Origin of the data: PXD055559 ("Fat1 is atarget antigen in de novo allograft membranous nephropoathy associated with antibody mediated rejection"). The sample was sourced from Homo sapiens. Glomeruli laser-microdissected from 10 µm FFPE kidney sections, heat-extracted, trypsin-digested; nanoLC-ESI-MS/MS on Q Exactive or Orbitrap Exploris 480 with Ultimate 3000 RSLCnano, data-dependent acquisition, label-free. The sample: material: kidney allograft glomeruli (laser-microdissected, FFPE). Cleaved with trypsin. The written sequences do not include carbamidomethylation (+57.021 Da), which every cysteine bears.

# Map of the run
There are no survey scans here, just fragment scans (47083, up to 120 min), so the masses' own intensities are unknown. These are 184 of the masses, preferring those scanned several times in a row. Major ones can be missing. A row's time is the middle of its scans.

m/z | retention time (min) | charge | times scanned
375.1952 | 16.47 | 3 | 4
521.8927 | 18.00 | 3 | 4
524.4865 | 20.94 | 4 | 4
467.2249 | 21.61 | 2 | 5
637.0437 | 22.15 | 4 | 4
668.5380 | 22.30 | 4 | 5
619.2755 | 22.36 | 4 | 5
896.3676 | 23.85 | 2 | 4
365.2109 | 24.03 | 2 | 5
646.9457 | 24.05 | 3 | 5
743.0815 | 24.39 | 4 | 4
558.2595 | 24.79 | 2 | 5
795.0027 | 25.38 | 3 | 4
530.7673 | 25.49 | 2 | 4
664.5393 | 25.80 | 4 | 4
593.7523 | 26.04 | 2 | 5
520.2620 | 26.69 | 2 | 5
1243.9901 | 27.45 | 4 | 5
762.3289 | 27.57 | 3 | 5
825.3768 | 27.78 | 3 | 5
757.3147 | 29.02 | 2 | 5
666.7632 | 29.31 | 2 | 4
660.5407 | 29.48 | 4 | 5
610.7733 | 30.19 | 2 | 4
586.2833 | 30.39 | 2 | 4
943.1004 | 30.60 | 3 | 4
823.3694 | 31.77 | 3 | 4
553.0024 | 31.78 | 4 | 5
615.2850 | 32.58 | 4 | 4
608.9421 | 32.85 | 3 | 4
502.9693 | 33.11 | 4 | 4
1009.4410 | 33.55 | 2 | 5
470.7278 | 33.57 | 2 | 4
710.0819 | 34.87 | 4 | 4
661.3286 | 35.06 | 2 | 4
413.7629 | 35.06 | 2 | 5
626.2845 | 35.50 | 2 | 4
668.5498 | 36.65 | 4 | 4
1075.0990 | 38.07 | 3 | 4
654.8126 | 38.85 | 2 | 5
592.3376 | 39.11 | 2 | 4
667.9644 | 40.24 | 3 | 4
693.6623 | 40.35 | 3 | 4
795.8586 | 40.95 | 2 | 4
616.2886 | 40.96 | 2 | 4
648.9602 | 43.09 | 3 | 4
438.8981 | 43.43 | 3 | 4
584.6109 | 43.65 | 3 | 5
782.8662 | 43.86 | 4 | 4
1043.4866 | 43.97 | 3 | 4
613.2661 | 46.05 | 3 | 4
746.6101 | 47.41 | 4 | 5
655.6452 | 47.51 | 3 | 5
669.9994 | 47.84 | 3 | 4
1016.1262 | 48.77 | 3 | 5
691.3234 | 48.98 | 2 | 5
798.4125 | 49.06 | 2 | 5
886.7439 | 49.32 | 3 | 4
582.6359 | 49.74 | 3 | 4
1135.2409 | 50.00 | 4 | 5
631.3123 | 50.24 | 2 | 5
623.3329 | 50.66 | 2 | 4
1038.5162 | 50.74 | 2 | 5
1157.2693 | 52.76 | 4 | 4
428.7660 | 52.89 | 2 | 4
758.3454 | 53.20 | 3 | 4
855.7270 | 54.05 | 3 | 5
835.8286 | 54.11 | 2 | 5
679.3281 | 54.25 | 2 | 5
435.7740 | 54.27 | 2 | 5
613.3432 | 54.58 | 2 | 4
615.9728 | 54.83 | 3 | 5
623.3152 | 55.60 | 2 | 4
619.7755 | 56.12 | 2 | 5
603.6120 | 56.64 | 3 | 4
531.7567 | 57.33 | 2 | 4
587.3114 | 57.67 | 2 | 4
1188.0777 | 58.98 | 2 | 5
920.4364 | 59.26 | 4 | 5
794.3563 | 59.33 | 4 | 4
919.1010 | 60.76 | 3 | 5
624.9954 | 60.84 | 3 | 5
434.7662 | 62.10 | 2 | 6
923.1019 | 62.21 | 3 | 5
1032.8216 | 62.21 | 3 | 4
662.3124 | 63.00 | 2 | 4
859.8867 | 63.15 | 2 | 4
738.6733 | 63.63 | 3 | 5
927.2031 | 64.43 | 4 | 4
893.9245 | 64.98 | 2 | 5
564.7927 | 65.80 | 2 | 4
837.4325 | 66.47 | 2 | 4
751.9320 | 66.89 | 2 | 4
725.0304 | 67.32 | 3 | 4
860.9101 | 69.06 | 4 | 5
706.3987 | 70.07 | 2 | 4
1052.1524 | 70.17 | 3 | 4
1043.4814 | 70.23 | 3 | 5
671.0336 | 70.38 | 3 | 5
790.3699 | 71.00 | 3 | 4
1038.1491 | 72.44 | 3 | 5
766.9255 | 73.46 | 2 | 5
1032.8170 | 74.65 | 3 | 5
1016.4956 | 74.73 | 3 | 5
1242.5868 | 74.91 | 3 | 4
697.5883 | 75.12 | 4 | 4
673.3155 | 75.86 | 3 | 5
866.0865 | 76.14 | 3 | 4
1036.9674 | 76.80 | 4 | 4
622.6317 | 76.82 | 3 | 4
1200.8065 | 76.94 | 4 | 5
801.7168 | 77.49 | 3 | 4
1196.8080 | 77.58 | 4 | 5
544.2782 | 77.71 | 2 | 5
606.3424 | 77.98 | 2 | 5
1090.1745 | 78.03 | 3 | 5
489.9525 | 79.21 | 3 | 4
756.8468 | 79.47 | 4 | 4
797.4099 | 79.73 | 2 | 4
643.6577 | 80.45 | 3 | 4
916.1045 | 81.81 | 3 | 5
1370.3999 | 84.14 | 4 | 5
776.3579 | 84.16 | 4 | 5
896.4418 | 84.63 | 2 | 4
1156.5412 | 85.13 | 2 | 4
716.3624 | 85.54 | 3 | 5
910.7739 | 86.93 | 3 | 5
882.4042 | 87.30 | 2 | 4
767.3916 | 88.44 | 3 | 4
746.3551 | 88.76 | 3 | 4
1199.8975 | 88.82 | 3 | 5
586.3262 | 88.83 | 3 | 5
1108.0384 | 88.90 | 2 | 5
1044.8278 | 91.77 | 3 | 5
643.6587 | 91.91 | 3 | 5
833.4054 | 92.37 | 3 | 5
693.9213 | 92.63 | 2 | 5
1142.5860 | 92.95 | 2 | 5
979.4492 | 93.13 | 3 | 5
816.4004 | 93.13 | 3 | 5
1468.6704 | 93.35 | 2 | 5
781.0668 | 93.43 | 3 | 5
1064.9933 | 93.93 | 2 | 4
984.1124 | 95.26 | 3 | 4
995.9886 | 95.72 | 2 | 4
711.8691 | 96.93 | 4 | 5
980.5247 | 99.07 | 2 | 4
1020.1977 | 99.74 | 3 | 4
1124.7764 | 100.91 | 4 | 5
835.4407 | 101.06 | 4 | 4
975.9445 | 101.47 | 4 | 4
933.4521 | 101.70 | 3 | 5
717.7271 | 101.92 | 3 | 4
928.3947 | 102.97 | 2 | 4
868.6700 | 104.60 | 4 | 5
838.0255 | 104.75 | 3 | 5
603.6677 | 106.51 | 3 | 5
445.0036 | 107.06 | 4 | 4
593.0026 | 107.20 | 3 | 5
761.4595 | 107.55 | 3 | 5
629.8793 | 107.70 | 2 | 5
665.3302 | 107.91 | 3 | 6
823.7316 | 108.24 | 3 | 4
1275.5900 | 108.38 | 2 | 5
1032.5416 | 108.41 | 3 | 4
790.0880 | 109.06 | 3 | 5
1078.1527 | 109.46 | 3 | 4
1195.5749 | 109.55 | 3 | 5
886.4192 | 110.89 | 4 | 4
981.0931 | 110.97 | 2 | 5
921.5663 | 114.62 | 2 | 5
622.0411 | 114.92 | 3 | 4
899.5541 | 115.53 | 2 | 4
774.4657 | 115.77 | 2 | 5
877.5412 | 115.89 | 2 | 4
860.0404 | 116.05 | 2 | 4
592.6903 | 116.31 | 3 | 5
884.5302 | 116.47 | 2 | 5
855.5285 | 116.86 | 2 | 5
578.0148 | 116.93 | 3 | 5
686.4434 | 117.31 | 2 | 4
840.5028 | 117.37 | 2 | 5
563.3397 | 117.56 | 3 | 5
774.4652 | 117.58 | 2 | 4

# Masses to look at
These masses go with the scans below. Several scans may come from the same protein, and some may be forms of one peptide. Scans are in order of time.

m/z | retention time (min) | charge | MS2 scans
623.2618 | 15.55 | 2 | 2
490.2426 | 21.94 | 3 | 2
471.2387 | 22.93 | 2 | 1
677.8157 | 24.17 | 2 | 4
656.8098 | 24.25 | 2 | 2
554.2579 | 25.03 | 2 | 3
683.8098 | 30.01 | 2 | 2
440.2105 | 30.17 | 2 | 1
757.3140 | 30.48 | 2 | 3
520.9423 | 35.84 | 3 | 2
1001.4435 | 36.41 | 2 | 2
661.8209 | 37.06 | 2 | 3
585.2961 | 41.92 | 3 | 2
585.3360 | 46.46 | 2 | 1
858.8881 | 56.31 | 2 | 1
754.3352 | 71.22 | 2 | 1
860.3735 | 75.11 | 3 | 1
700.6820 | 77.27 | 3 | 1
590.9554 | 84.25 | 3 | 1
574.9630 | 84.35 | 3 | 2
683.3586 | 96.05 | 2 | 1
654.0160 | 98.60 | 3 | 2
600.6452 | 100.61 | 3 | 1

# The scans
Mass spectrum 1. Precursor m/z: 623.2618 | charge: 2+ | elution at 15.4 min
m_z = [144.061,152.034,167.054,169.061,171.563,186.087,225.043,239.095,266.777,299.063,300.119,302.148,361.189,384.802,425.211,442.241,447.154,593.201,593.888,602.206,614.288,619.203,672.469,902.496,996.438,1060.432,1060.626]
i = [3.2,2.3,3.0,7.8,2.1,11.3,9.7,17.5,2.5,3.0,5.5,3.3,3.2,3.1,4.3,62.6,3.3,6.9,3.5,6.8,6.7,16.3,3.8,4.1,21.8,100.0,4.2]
Explained peaks: 442.241: y4; 614.288: y6; 1060.432: y10; 186.087: b2; 425.211: y4-NH3; 996.438: y10-CH4SO; 169.061: b2-NH3; 300.119: int(P[Oxidation]GE); 447.154: int(P[Oxidation]GEM[Oxidation]); 619.203: int(P[Oxidation]GEM[Oxidation]GD)
Possible sequences:
#1 GQP[Oxidation]GEM[Oxidation]GDP[Oxidation]GPR (long shot)
Protein: Collagen alpha-4(IV) chain (COL4A4, P53420), if the peptide is right

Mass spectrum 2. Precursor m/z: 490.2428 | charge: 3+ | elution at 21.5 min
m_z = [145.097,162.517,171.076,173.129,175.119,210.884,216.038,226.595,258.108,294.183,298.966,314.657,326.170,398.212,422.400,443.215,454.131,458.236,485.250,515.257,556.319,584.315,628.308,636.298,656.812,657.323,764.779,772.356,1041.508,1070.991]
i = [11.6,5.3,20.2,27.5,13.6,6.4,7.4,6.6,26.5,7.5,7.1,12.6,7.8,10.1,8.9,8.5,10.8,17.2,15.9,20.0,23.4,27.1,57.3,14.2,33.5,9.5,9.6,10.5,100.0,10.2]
Explained peaks: 175.119: y1; 458.236: y4; 515.257: y5; 628.308: y6; 314.657: y6 2+; 772.356: y8; 443.215: y9 2+; 1041.508: y11; 656.812: y14 2+; 485.250: b5; 584.315: b6; 556.319: a6; 171.076: int(P[Oxidation]G); 258.108: int(P[Oxidation]GS)
Possible sequences:
#1 RGVDGVP[Oxidation]GSP[Oxidation]GP[Oxidation]P[Oxidation]GR (likely)
Protein: Collagen alpha-4(IV) chain (COL4A4, P53420), if the peptide is right

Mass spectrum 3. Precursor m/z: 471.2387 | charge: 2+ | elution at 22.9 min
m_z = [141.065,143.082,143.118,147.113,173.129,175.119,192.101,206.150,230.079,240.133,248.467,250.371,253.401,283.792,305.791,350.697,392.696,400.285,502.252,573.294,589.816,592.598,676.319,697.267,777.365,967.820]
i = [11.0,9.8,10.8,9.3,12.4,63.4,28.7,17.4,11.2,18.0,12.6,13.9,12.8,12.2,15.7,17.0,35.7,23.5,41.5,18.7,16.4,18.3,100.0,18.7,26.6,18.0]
Explained peaks: 175.119: y1; 502.252: y4; 573.294: y5; 143.082: b2; 240.133: b3
Possible sequences:
#1 AAPEAPETR (near certain)
Protein: Nuclear receptor subfamily 0 group B member 1 (NR0B1, P51843)

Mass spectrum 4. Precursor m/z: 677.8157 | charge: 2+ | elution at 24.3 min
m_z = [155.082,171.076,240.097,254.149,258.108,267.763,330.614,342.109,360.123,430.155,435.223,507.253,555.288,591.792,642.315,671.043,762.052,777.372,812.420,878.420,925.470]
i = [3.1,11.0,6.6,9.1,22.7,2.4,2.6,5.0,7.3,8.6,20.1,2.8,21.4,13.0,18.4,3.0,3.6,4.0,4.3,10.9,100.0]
Explained peaks: 555.288: y5; 642.315: y6; 812.420: y8; 925.470: y9; 591.792: y12 2+; 430.155: b5; 258.108: a3; 155.082: int(GP); 171.076: int(P[Oxidation]G)
Possible sequences:
#1 GDP[Oxidation]GSP[Oxidation]GISP[Oxidation]P[Oxidation]GPR (long shot)
#2 GDP[Oxidation]GSP[Oxidation]GISPP[Oxidation]GP[Oxidation]R (long shot)
Protein: Collagen alpha-4(IV) chain (COL4A4, P53420), if the peptide is right

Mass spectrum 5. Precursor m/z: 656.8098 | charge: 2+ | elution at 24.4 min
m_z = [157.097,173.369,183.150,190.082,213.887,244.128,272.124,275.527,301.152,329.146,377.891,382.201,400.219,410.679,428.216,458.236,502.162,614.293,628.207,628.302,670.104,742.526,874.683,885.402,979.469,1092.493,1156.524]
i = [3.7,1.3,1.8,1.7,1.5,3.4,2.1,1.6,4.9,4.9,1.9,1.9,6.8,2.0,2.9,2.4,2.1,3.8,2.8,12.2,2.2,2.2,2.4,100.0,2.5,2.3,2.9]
Explained peaks: 458.236: y4; 628.302: y6; 885.402: y9; 1156.524: y12; 157.097: b2; 272.124: b3; 329.146: b4; 428.216: b5; 244.128: a3; 301.152: a4; 400.219: a5
Possible sequences:
#1 GVDGVP[Oxidation]GSP[Oxidation]GP[Oxidation]P[Oxidation]GR (toss-up)
Protein: Collagen alpha-4(IV) chain (COL4A4, P53420), if the peptide is right

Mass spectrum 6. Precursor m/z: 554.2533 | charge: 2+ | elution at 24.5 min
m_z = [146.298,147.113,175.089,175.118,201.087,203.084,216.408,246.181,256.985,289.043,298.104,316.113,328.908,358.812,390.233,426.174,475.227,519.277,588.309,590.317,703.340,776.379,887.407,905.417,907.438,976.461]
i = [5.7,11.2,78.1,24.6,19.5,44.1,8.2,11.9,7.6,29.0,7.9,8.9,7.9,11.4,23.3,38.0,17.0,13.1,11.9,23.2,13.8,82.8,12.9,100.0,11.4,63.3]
Explained peaks: 147.113: y1; 246.181: y2; 390.233: y4; 519.277: y5; 590.317: y6; 776.379: y8; 905.417: y9; 976.461: y10; 203.084: b2; 887.407: y9-H2O; 175.089: a2; 201.087: int(AE); 298.104: int(EGE-H2O); 316.113: int(EGE)
Possible sequences:
#1 MAEGEAEGSVK (near certain)
Protein: Optineurin (OPTN, Q96CV9)

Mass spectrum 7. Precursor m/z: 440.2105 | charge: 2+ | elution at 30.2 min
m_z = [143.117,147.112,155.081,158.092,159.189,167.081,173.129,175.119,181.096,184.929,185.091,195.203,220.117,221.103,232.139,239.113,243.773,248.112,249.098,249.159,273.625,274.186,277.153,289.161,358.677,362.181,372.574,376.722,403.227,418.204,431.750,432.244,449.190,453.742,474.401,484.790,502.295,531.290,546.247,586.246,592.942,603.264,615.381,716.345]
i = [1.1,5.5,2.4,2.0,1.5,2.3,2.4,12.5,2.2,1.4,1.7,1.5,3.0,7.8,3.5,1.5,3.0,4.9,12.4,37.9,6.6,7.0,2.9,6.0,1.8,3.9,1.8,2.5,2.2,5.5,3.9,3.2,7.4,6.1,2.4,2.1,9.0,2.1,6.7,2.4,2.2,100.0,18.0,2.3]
Explained peaks: 175.119: y1; 232.139: y2; 289.161: y3; 449.190: y4; 546.247: y5; 273.625: y5 2+; 603.264: y6; 716.345: y7; 358.677: y7 2+; 277.153: b2; 158.092: y1-NH3; 586.246: y6-NH3; 249.159: a2; 155.081: int(GP)
Possible sequences:
#1 YIGPCGGR (near certain)
Protein: Collagen alpha-4(IV) chain (COL4A4, P53420)

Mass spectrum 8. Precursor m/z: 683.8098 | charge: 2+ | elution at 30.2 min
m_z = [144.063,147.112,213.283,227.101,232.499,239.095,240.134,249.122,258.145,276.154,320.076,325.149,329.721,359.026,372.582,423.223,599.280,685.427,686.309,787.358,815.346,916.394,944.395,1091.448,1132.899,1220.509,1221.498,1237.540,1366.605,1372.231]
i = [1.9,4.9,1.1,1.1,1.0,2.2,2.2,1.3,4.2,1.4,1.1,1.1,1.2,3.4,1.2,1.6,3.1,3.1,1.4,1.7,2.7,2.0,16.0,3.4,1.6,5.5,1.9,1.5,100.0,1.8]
Explained peaks: 147.112: y1; 276.154: y2; 423.223: y3; 599.280: b5; 686.309: b6; 815.346: b7; 944.395: b8; 1091.448: b9; 1220.509: b10; 258.145: y2-H2O; 787.358: a7; 916.394: a8; 1366.605: precursor
Possible sequences:
#1 [Delta:H(2)C(2)]-RGETESEEFEK (likely)
Protein: Caldesmon (CALD1, Q05682), if the peptide is right

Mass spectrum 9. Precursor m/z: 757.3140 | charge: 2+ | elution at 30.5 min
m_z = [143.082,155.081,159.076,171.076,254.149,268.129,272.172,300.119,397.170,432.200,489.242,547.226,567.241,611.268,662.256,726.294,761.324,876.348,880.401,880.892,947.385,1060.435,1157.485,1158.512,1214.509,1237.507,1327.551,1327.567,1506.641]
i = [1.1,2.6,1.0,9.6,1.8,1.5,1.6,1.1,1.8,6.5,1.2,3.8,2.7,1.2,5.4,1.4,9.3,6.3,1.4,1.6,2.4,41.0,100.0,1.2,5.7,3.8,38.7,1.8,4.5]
Explained peaks: 272.172: y2; 432.200: y3; 547.226: y4; 662.256: y5; 761.324: y6; 876.348: y7; 947.385: y8; 1060.435: y9; 1157.485: y10; 1214.509: y11; 1327.551: y12; 300.119: b3; 567.241: b6; 159.076: a2; 143.082: int(P[Oxidation]G-CO); 155.081: int(GP); 171.076: int(P[Oxidation]G); 268.129: int(P[Oxidation]GP); 397.170: int(EP[Oxidation]GP); 611.268: int(PP[Oxidation]ADVD)
Possible sequences:
#1 GEP[Oxidation]GPP[Oxidation]ADVDDCPR (very likely)
Protein: Collagen alpha-4(IV) chain (COL4A4, P53420)

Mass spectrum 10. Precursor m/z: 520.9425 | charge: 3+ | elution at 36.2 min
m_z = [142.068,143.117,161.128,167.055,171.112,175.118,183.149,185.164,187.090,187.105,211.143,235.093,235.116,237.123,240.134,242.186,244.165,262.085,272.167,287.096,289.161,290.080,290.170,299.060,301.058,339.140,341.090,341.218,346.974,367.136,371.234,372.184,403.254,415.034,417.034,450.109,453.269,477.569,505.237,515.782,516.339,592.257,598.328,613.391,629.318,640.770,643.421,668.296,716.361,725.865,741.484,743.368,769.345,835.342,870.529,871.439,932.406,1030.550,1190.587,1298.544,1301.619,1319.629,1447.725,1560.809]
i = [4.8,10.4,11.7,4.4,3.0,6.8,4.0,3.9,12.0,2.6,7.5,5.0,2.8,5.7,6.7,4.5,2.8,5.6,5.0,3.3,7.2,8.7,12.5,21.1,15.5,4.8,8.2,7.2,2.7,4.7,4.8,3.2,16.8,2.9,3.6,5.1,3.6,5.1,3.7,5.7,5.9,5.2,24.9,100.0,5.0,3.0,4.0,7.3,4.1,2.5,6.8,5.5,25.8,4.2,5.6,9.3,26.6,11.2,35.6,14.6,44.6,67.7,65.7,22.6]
Explained peaks: -
Possible sequences: unknown

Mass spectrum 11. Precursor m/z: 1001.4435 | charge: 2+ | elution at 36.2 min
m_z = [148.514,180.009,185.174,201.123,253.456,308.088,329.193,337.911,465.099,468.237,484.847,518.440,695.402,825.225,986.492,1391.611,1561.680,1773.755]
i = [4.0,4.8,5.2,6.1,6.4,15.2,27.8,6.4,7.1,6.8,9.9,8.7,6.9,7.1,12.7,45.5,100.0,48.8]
Explained peaks: 329.193: y3; 1391.611: y14; 1561.680: y16; 1773.755: y18; 201.123: a2
Possible sequences:
#1 DIPDP[Oxidation]GP[Oxidation]P[Oxidation]GDQGPP[Oxidation]GPDGPR (long shot)
#2 DIPDP[Oxidation]GPP[Oxidation]GDQGP[Oxidation]P[Oxidation]GPDGPR (long shot)
#3 DIPDP[Oxidation]GPP[Oxidation]GDQGPP[Oxidation]GP[Oxidation]DGPR (long shot)
Protein: Collagen alpha-4(IV) chain (COL4A4, P53420), if the peptide is right

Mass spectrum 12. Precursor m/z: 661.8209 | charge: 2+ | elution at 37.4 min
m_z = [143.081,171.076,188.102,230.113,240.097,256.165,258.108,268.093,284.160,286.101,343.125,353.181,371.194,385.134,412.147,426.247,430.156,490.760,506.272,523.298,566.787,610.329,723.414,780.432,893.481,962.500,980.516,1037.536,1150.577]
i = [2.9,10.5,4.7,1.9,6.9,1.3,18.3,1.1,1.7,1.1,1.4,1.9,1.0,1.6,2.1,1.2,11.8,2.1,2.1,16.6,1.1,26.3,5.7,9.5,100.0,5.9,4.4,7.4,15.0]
Explained peaks: 426.247: y4; 523.298: y5; 610.329: y6; 723.414: y7; 780.432: y8; 893.481: y9; 980.516: y10; 490.760: y10 2+; 1037.536: y11; 1150.577: y12; 286.101: b3; 343.125: b4; 430.156: b5; 506.272: y5-NH3; 962.500: y10-H2O; 566.787: y12-H2O 2+; 268.093: b3-H2O; 412.147: b5-H2O; 258.108: a3; 143.081: int(P[Oxidation]G-CO); 171.076: int(P[Oxidation]G); 284.160: int(P[Oxidation]GI); 371.194: int(SP[Oxidation]GI)
Possible sequences:
#1 GDP[Oxidation]GSP[Oxidation]GISPPGPR (very likely)
Protein: Collagen alpha-4(IV) chain (COL4A4, P53420)

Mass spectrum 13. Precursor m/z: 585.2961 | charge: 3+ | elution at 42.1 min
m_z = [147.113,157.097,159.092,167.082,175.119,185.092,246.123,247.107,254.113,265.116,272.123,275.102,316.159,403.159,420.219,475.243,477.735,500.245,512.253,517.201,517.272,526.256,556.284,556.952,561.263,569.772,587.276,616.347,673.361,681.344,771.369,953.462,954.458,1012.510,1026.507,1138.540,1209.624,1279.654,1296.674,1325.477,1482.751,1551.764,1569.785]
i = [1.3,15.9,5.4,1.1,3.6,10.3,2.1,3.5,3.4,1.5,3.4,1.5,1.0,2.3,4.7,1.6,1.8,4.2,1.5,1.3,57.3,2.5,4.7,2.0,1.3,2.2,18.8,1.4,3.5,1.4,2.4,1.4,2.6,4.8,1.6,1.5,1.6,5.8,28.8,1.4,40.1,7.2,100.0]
Explained peaks: 175.119: y1; 420.219: y4; 517.272: y5; 673.361: y7; 1012.510: y10; 1296.674: y12; 1482.751: y13; 1569.785: y14; 556.284: y15 3+; 185.092: b2; 272.123: b3; 953.462: b8; 1138.540: b10; 569.772: b10 2+; 316.159: y3-NH3; 500.245: y5-NH3; 1279.654: y12-NH3; 1551.764: y14-H2O; 167.082: b2-H2O; 254.113: b3-H2O; 561.263: b10-NH3 2+; 157.097: a2; 159.092: imm(W)
Possible sequences:
#1 SPSWQRPNQGVPSTGR (near certain)
Protein: PDZ and LIM domain protein 5 (PDLIM5, Q96HC4)

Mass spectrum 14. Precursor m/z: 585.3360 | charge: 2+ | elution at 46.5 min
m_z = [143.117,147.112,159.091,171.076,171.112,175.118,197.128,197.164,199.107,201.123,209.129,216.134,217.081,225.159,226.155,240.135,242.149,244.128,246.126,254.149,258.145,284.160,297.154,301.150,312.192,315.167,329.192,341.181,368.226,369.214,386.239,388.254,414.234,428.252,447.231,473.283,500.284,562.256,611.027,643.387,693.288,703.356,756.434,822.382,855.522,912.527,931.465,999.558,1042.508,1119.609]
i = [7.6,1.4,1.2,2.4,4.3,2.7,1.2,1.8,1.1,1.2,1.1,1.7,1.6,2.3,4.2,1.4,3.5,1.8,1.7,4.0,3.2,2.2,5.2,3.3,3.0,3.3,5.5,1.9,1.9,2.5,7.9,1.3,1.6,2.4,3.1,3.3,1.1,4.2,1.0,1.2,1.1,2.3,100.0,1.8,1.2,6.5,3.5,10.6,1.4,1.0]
Explained peaks: 175.118: y1; 473.283: y4; 643.387: y6; 756.434: y7; 428.252: y8 2+; 912.527: y9; 999.558: y10; 500.284: y10 2+; 171.112: b2; 258.145: b3; 315.167: b4; 414.234: b5; 240.135: b3-H2O; 297.154: b4-H2O; 143.117: a2; 386.239: a5; 171.076: int(P[Oxidation]G); 201.123: int(LS); 244.128: int(SGV); 284.160: int(P[Oxidation]GI)
Possible sequences:
#1 GLSGVP[Oxidation]GIKGP[Oxidation]R (likely)
Protein: Collagen alpha-4(IV) chain (COL4A4, P53420), if the peptide is right

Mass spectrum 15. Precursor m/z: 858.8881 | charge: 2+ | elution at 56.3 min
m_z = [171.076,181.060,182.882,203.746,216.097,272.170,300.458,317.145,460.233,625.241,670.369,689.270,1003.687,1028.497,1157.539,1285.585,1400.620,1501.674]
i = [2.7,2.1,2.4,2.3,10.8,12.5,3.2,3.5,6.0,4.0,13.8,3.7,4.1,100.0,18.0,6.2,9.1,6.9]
Explained peaks: 272.170: y2; 460.233: y4; 670.369: y6; 1028.497: y9; 1157.539: y10; 1285.585: y11; 1400.620: y12; 1501.674: y13; 216.097: b2; 317.145: b3; 689.270: b6
Possible sequences:
#1 SQTDQEPTCPLGMPR (near certain)
Protein: Collagen alpha-4(IV) chain (COL4A4, P53420)

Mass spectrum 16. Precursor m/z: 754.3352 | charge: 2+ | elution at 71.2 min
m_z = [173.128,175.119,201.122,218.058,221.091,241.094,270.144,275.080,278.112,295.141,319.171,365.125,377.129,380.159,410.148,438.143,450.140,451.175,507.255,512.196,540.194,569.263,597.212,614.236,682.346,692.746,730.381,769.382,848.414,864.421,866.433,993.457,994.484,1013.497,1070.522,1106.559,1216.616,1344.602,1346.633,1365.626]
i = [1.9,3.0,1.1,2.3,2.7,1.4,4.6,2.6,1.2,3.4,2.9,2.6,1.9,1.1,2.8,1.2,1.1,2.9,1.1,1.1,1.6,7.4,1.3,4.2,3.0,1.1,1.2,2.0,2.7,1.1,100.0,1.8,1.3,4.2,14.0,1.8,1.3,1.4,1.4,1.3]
Explained peaks: 175.119: y1; 319.171: y3; 569.263: y5; 682.346: y6; 769.382: y7; 866.433: y8; 1013.497: y9; 507.255: y9 2+; 1070.522: y10; 1344.602: y13; 221.091: b2; 278.112: b3; 438.143: b4; 848.414: y8-H2O; 410.148: a4; 173.128: int(SL-CO); 201.122: int(SL); 218.058: int(GC); 275.080: int(GGC); 365.125: int(CGF)
Possible sequences:
#1 YGGCGFPSLSYGSR (near certain)
Protein: Keratin-associated protein 13-4 (KRTAP13-4, Q3LI77) (or a close relative), a common contaminant

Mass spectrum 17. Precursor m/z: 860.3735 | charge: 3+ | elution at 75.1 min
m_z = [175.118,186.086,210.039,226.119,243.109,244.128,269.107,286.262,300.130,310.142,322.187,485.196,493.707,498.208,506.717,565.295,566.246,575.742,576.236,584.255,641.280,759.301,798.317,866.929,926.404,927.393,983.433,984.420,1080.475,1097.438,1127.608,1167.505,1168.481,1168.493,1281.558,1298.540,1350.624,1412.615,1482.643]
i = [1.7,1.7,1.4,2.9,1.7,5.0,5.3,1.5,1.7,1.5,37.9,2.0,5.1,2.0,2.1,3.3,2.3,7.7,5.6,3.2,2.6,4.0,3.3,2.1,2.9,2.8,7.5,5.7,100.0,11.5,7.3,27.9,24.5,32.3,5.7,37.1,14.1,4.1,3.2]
Explained peaks: 175.118: y1; 322.187: y2; 566.246: y4; 926.404: y7; 983.433: y8; 1080.475: y9; 1167.505: y10; 584.255: y10 2+; 1298.540: y11; 1482.643: y13; 269.107: b2; 498.208: b5; 798.317: b8; 485.196: b11 2+; 1097.438: b12; 1168.481: b13; 1281.558: b14; 641.280: b14 2+; 1412.615: b15; 575.742: b13-H2O 2+; 576.236: b13-NH3 2+; 186.086: int(QG); 243.109: int(QGG); 300.130: int(QGGG)
Possible sequences:
#1 MHTGAGDQGGGQALMSPGSCLEDFR (near certain)
Protein: Collagen alpha-4(IV) chain (COL4A4, P53420)

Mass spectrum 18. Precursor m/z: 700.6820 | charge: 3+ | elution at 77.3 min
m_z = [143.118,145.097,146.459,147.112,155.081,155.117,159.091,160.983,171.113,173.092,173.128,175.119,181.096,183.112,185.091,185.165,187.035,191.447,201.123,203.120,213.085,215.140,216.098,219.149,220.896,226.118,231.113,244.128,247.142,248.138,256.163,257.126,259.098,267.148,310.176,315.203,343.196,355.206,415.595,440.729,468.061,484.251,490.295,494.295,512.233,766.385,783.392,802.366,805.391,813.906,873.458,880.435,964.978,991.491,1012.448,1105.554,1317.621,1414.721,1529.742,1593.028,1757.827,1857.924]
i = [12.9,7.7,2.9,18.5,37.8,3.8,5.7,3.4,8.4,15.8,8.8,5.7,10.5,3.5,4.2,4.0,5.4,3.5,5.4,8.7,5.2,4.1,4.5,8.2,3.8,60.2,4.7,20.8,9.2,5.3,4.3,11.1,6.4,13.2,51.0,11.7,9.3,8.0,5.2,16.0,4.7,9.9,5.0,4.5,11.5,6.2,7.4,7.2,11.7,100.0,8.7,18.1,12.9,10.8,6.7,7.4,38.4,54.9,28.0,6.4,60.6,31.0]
Explained peaks: 147.112: y1; 310.176: y2; 512.233: y4; 1414.721: y12; 1529.742: y13; 813.906: y14 2+; 1757.827: y15; 173.092: b2; 244.128: b3; 343.196: b4; 805.391: y14-NH3 2+; 155.081: b2-H2O; 226.118: b3-H2O; 145.097: a2; 315.203: a4; 143.118: int(AV-CO); 171.113: int(AV); 173.128: int(IS-CO); 183.112: int(IS-H2O); 185.091: int(PD-CO); 201.123: int(IS); 203.120: int(VM-CO); 213.085: int(PD); 231.113: int(VM)
Possible sequences:
#1 ATAVMPDGQFK[Methyl]DISLSDYK (likely)
#2 ATAVMPDGQFKD[Methyl]ISLSDYK (long shot)
Protein: Peroxiredoxin-1 (PRDX1, Q06830), if the peptide is right

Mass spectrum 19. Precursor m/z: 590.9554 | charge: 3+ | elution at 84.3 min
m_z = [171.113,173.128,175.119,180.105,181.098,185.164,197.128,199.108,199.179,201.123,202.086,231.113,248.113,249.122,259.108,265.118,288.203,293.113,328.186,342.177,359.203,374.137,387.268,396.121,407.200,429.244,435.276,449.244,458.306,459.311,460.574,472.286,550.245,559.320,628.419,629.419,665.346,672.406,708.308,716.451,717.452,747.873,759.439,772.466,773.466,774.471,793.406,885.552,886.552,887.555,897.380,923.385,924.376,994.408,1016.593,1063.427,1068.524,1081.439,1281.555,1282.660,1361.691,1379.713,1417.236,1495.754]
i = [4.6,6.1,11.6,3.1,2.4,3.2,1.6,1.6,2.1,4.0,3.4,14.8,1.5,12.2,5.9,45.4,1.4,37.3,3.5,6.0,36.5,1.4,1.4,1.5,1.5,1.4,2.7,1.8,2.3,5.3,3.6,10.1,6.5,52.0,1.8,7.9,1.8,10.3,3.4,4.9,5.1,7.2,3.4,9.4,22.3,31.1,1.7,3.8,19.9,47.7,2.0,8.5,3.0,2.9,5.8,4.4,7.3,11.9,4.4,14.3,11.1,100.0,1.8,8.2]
Explained peaks: 175.119: y1; 359.203: y3; 180.105: y3 2+; 472.286: y4; 559.320: y5; 672.406: y6; 759.439: y7; 1068.524: y10; 1282.660: y12; 1379.713: y13; 460.574: y13 3+; 747.873: y14 2+; 342.177: y3-NH3; 1361.691: y13-H2O; 259.108: b2-H2O; 374.137: b3-H2O; 994.408: b9-H2O; 1081.439: b10-H2O; 1281.555: b12-H2O; 249.122: a2; 171.113: int(PT-CO); 173.128: int(SL-CO); 181.098: int(PT-H2O); 199.108: int(PT); 201.123: int(SL); 550.245: int(PTITD[Cation:Na])
Possible sequences:
#1 EFDPTITDASLSLPSR with a sodium ion in place of a proton (+21.982 Da); the site is not settled (very likely)
Protein: Caldesmon (CALD1, Q05682)

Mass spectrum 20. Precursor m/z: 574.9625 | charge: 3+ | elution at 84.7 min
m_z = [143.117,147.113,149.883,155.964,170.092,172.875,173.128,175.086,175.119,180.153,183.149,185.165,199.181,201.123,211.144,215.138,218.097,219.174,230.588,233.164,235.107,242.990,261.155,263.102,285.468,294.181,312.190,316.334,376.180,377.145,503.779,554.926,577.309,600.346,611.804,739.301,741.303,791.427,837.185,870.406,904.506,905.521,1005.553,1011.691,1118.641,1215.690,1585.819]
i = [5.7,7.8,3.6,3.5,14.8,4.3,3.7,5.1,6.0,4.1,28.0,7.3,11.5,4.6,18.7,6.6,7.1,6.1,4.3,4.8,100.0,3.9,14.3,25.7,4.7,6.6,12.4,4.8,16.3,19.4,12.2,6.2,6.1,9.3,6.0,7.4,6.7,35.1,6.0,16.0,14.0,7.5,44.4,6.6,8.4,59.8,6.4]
Explained peaks: 147.113: y1; 261.155: y3; 376.180: y4; 791.427: y8; 904.506: y9; 1005.553: y10; 1118.641: y11; 1215.690: y12; 263.102: b2; 377.145: b3; 235.107: a2; 173.128: int(IS-CO); 183.149: int(PL-CO); 201.123: int(IS); 211.144: int(PL); 215.138: int(LT); 294.181: int(PLT-H2O); 312.190: int(PLT)
Possible sequences:
#1 DFNMPLTISSLKDGGK (near certain)
Protein: PDZ and LIM domain protein 5 (PDLIM5, Q96HC4)

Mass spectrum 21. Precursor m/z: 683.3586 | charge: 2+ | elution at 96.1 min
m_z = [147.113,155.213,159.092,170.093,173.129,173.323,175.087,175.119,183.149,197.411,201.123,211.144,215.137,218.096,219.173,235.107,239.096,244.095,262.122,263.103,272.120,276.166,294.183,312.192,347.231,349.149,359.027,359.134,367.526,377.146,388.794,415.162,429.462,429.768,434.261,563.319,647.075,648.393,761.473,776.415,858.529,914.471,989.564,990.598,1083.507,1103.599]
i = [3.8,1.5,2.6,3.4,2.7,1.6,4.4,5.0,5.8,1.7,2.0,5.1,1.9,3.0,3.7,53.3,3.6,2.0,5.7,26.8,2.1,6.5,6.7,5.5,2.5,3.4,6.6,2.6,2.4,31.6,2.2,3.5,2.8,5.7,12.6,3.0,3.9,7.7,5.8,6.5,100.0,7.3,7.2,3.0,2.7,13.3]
Against scan 20, the neutral mass is about 357.16 Da lighter. Shared peaks include scan 20's b2, b3 and y1. Moved by the same mass: scan 20's y8 to 434.261 (y4 here), y10 to 648.393 (y6 here), y11 to 761.473 (y7 here), y12 to 858.529 (y8 here).
Explained peaks: 147.113: y1; 347.231: y3; 434.261: y4; 648.393: y6; 761.473: y7; 858.529: y8; 429.768: y8 2+; 989.564: y9; 263.103: b2; 377.146: b3; 359.134: b3-H2O; 235.107: a2; 349.149: a3; 173.129: int(IS-CO); 183.149: int(PL-CO); 201.123: int(IS); 211.144: int(PL); 215.137: int(LT); 294.183: int(PLT-H2O); 312.192: int(PLT)
Possible sequences:
#1 DFNMPLTISSLK (near certain)
Protein: PDZ and LIM domain protein 5 (PDLIM5, Q96HC4)

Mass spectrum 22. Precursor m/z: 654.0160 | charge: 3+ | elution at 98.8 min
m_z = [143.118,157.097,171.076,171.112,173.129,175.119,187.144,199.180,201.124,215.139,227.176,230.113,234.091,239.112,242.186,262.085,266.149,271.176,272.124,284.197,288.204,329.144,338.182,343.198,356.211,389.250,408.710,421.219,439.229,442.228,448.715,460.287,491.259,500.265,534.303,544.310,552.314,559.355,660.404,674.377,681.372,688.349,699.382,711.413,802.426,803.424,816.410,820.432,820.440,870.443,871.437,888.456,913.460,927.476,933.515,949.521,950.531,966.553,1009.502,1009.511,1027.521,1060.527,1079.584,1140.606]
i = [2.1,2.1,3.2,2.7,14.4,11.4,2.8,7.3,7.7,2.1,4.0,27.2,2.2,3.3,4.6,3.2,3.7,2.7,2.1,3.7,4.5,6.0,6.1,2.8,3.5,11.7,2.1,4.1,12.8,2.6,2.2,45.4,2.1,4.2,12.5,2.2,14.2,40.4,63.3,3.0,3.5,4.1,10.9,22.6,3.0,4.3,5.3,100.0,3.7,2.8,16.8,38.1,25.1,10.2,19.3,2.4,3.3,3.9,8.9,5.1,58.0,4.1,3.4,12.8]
Explained peaks: -
Possible sequences: no reliable match

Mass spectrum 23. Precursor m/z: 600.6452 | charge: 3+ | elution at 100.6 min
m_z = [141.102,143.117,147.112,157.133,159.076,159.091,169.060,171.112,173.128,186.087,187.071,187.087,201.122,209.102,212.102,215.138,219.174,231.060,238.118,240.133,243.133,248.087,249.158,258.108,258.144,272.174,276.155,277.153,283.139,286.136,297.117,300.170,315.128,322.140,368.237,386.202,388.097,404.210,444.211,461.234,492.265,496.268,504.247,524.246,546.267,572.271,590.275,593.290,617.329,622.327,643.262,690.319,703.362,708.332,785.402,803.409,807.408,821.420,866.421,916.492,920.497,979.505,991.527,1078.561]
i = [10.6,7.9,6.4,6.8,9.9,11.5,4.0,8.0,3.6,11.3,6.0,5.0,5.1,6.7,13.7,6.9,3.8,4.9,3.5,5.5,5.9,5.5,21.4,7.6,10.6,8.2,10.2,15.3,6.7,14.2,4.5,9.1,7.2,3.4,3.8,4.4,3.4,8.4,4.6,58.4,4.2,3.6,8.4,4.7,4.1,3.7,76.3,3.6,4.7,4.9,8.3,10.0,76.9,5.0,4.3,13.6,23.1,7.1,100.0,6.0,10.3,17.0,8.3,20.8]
Explained peaks: 147.112: y1; 276.155: y2; 404.210: y3; 461.234: y4; 590.275: y5; 703.362: y6; 866.421: y7; 979.505: y8; 300.170: b2; 708.332: b6; 821.420: b7; 258.144: y2-H2O; 386.202: y3-H2O; 444.211: y4-NH3; 572.271: y5-H2O; 690.319: b6-H2O; 803.409: b7-H2O; 916.492: b8-H2O; 272.174: a2; 159.076: int(TG); 169.060: int(EG-H2O); 173.128: int(SL-CO); 186.087: int(GQ); 187.071: int(EG); 201.122: int(SL); 215.138: int(LE-CO); 243.133: int(LE); 249.158: int(LY-CO); 258.108: int(QE); 277.153: int(LY); 297.117: int(EGQ-H2O); 315.128: int(EGQ); 322.140: int(TGY); 159.091: imm(W)
Possible sequences:
#1 LWTGYSLLYLEGQEK (near certain)
Protein: Collagen alpha-4(IV) chain (COL4A4, P53420)

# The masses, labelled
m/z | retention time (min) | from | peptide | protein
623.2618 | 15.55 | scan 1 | GQP[Oxidation]GEM[Oxidation]GDP[Oxidation]GPR (only a guess) | COL4A4, if the peptide is right
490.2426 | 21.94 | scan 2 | RGVDGVP[Oxidation]GSP[Oxidation]GP[Oxidation]P[Oxidation]GR (uncertain) | COL4A4, if the peptide is right
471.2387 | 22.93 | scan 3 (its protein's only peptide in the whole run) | AAPEAPETR | NR0B1 (rests on one peptide)
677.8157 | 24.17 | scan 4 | GDP[Oxidation]GSP[Oxidation]GISP[Oxidation]P[Oxidation]GPR (only a guess) | COL4A4, if the peptide is right
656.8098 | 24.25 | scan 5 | GVDGVP[Oxidation]GSP[Oxidation]GP[Oxidation]P[Oxidation]GR (only a guess) | COL4A4, if the peptide is right
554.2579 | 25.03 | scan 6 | MAEGEAEGSVK | OPTN
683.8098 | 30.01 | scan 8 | [Delta:H(2)C(2)]-RGETESEEFEK (uncertain) | CALD1, if the peptide is right
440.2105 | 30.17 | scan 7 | YIGPCGGR | COL4A4
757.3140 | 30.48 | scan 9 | GEP[Oxidation]GPP[Oxidation]ADVDDCPR | COL4A4
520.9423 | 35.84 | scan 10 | unknown | -
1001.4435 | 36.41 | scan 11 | DIPDP[Oxidation]GP[Oxidation]P[Oxidation]GDQGPP[Oxidation]GPDGPR (only a guess) | COL4A4, if the peptide is right
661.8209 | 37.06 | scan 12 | GDP[Oxidation]GSP[Oxidation]GISPPGPR | COL4A4
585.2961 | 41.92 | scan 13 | SPSWQRPNQGVPSTGR | PDLIM5
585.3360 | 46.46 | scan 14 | GLSGVP[Oxidation]GIKGP[Oxidation]R (uncertain) | COL4A4, if the peptide is right
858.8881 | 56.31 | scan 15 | SQTDQEPTCPLGMPR | COL4A4
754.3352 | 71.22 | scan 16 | YGGCGFPSLSYGSR | KRTAP13-4 (or a close relative), a contaminant
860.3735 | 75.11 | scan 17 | MHTGAGDQGGGQALMSPGSCLEDFR | COL4A4
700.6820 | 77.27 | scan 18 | ATAVMPDGQFK[Methyl]DISLSDYK (uncertain) | PRDX1, if the peptide is right
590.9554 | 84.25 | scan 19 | EFDPTITDASLSLPSR, carrying a sodium ion in place of a proton (+21.982 Da) at an undetermined site | CALD1
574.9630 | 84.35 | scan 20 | DFNMPLTISSLKDGGK | PDLIM5
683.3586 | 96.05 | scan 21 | DFNMPLTISSLK | PDLIM5
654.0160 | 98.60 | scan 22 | unknown | -
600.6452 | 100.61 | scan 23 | LWTGYSLLYLEGQEK | COL4A4

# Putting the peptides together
- Scans 7, 9, 12, 15, 17 and 23: 6 peptides of Collagen alpha-4(IV) chain (COL4A4, P53420). These scans cover residues 43-50, 1213-1226, 1364-1377, 1472-1501 and 1603-1627 of its 1690 residues. Scans 1, 2, 4, 5, 11 and 14 may belong here too.
- Scans 13, 20 and 21: 3 peptides of PDZ and LIM domain protein 5 (PDLIM5, Q96HC4). These scans cover residues 23-38 and 360-375 of its 596 residues.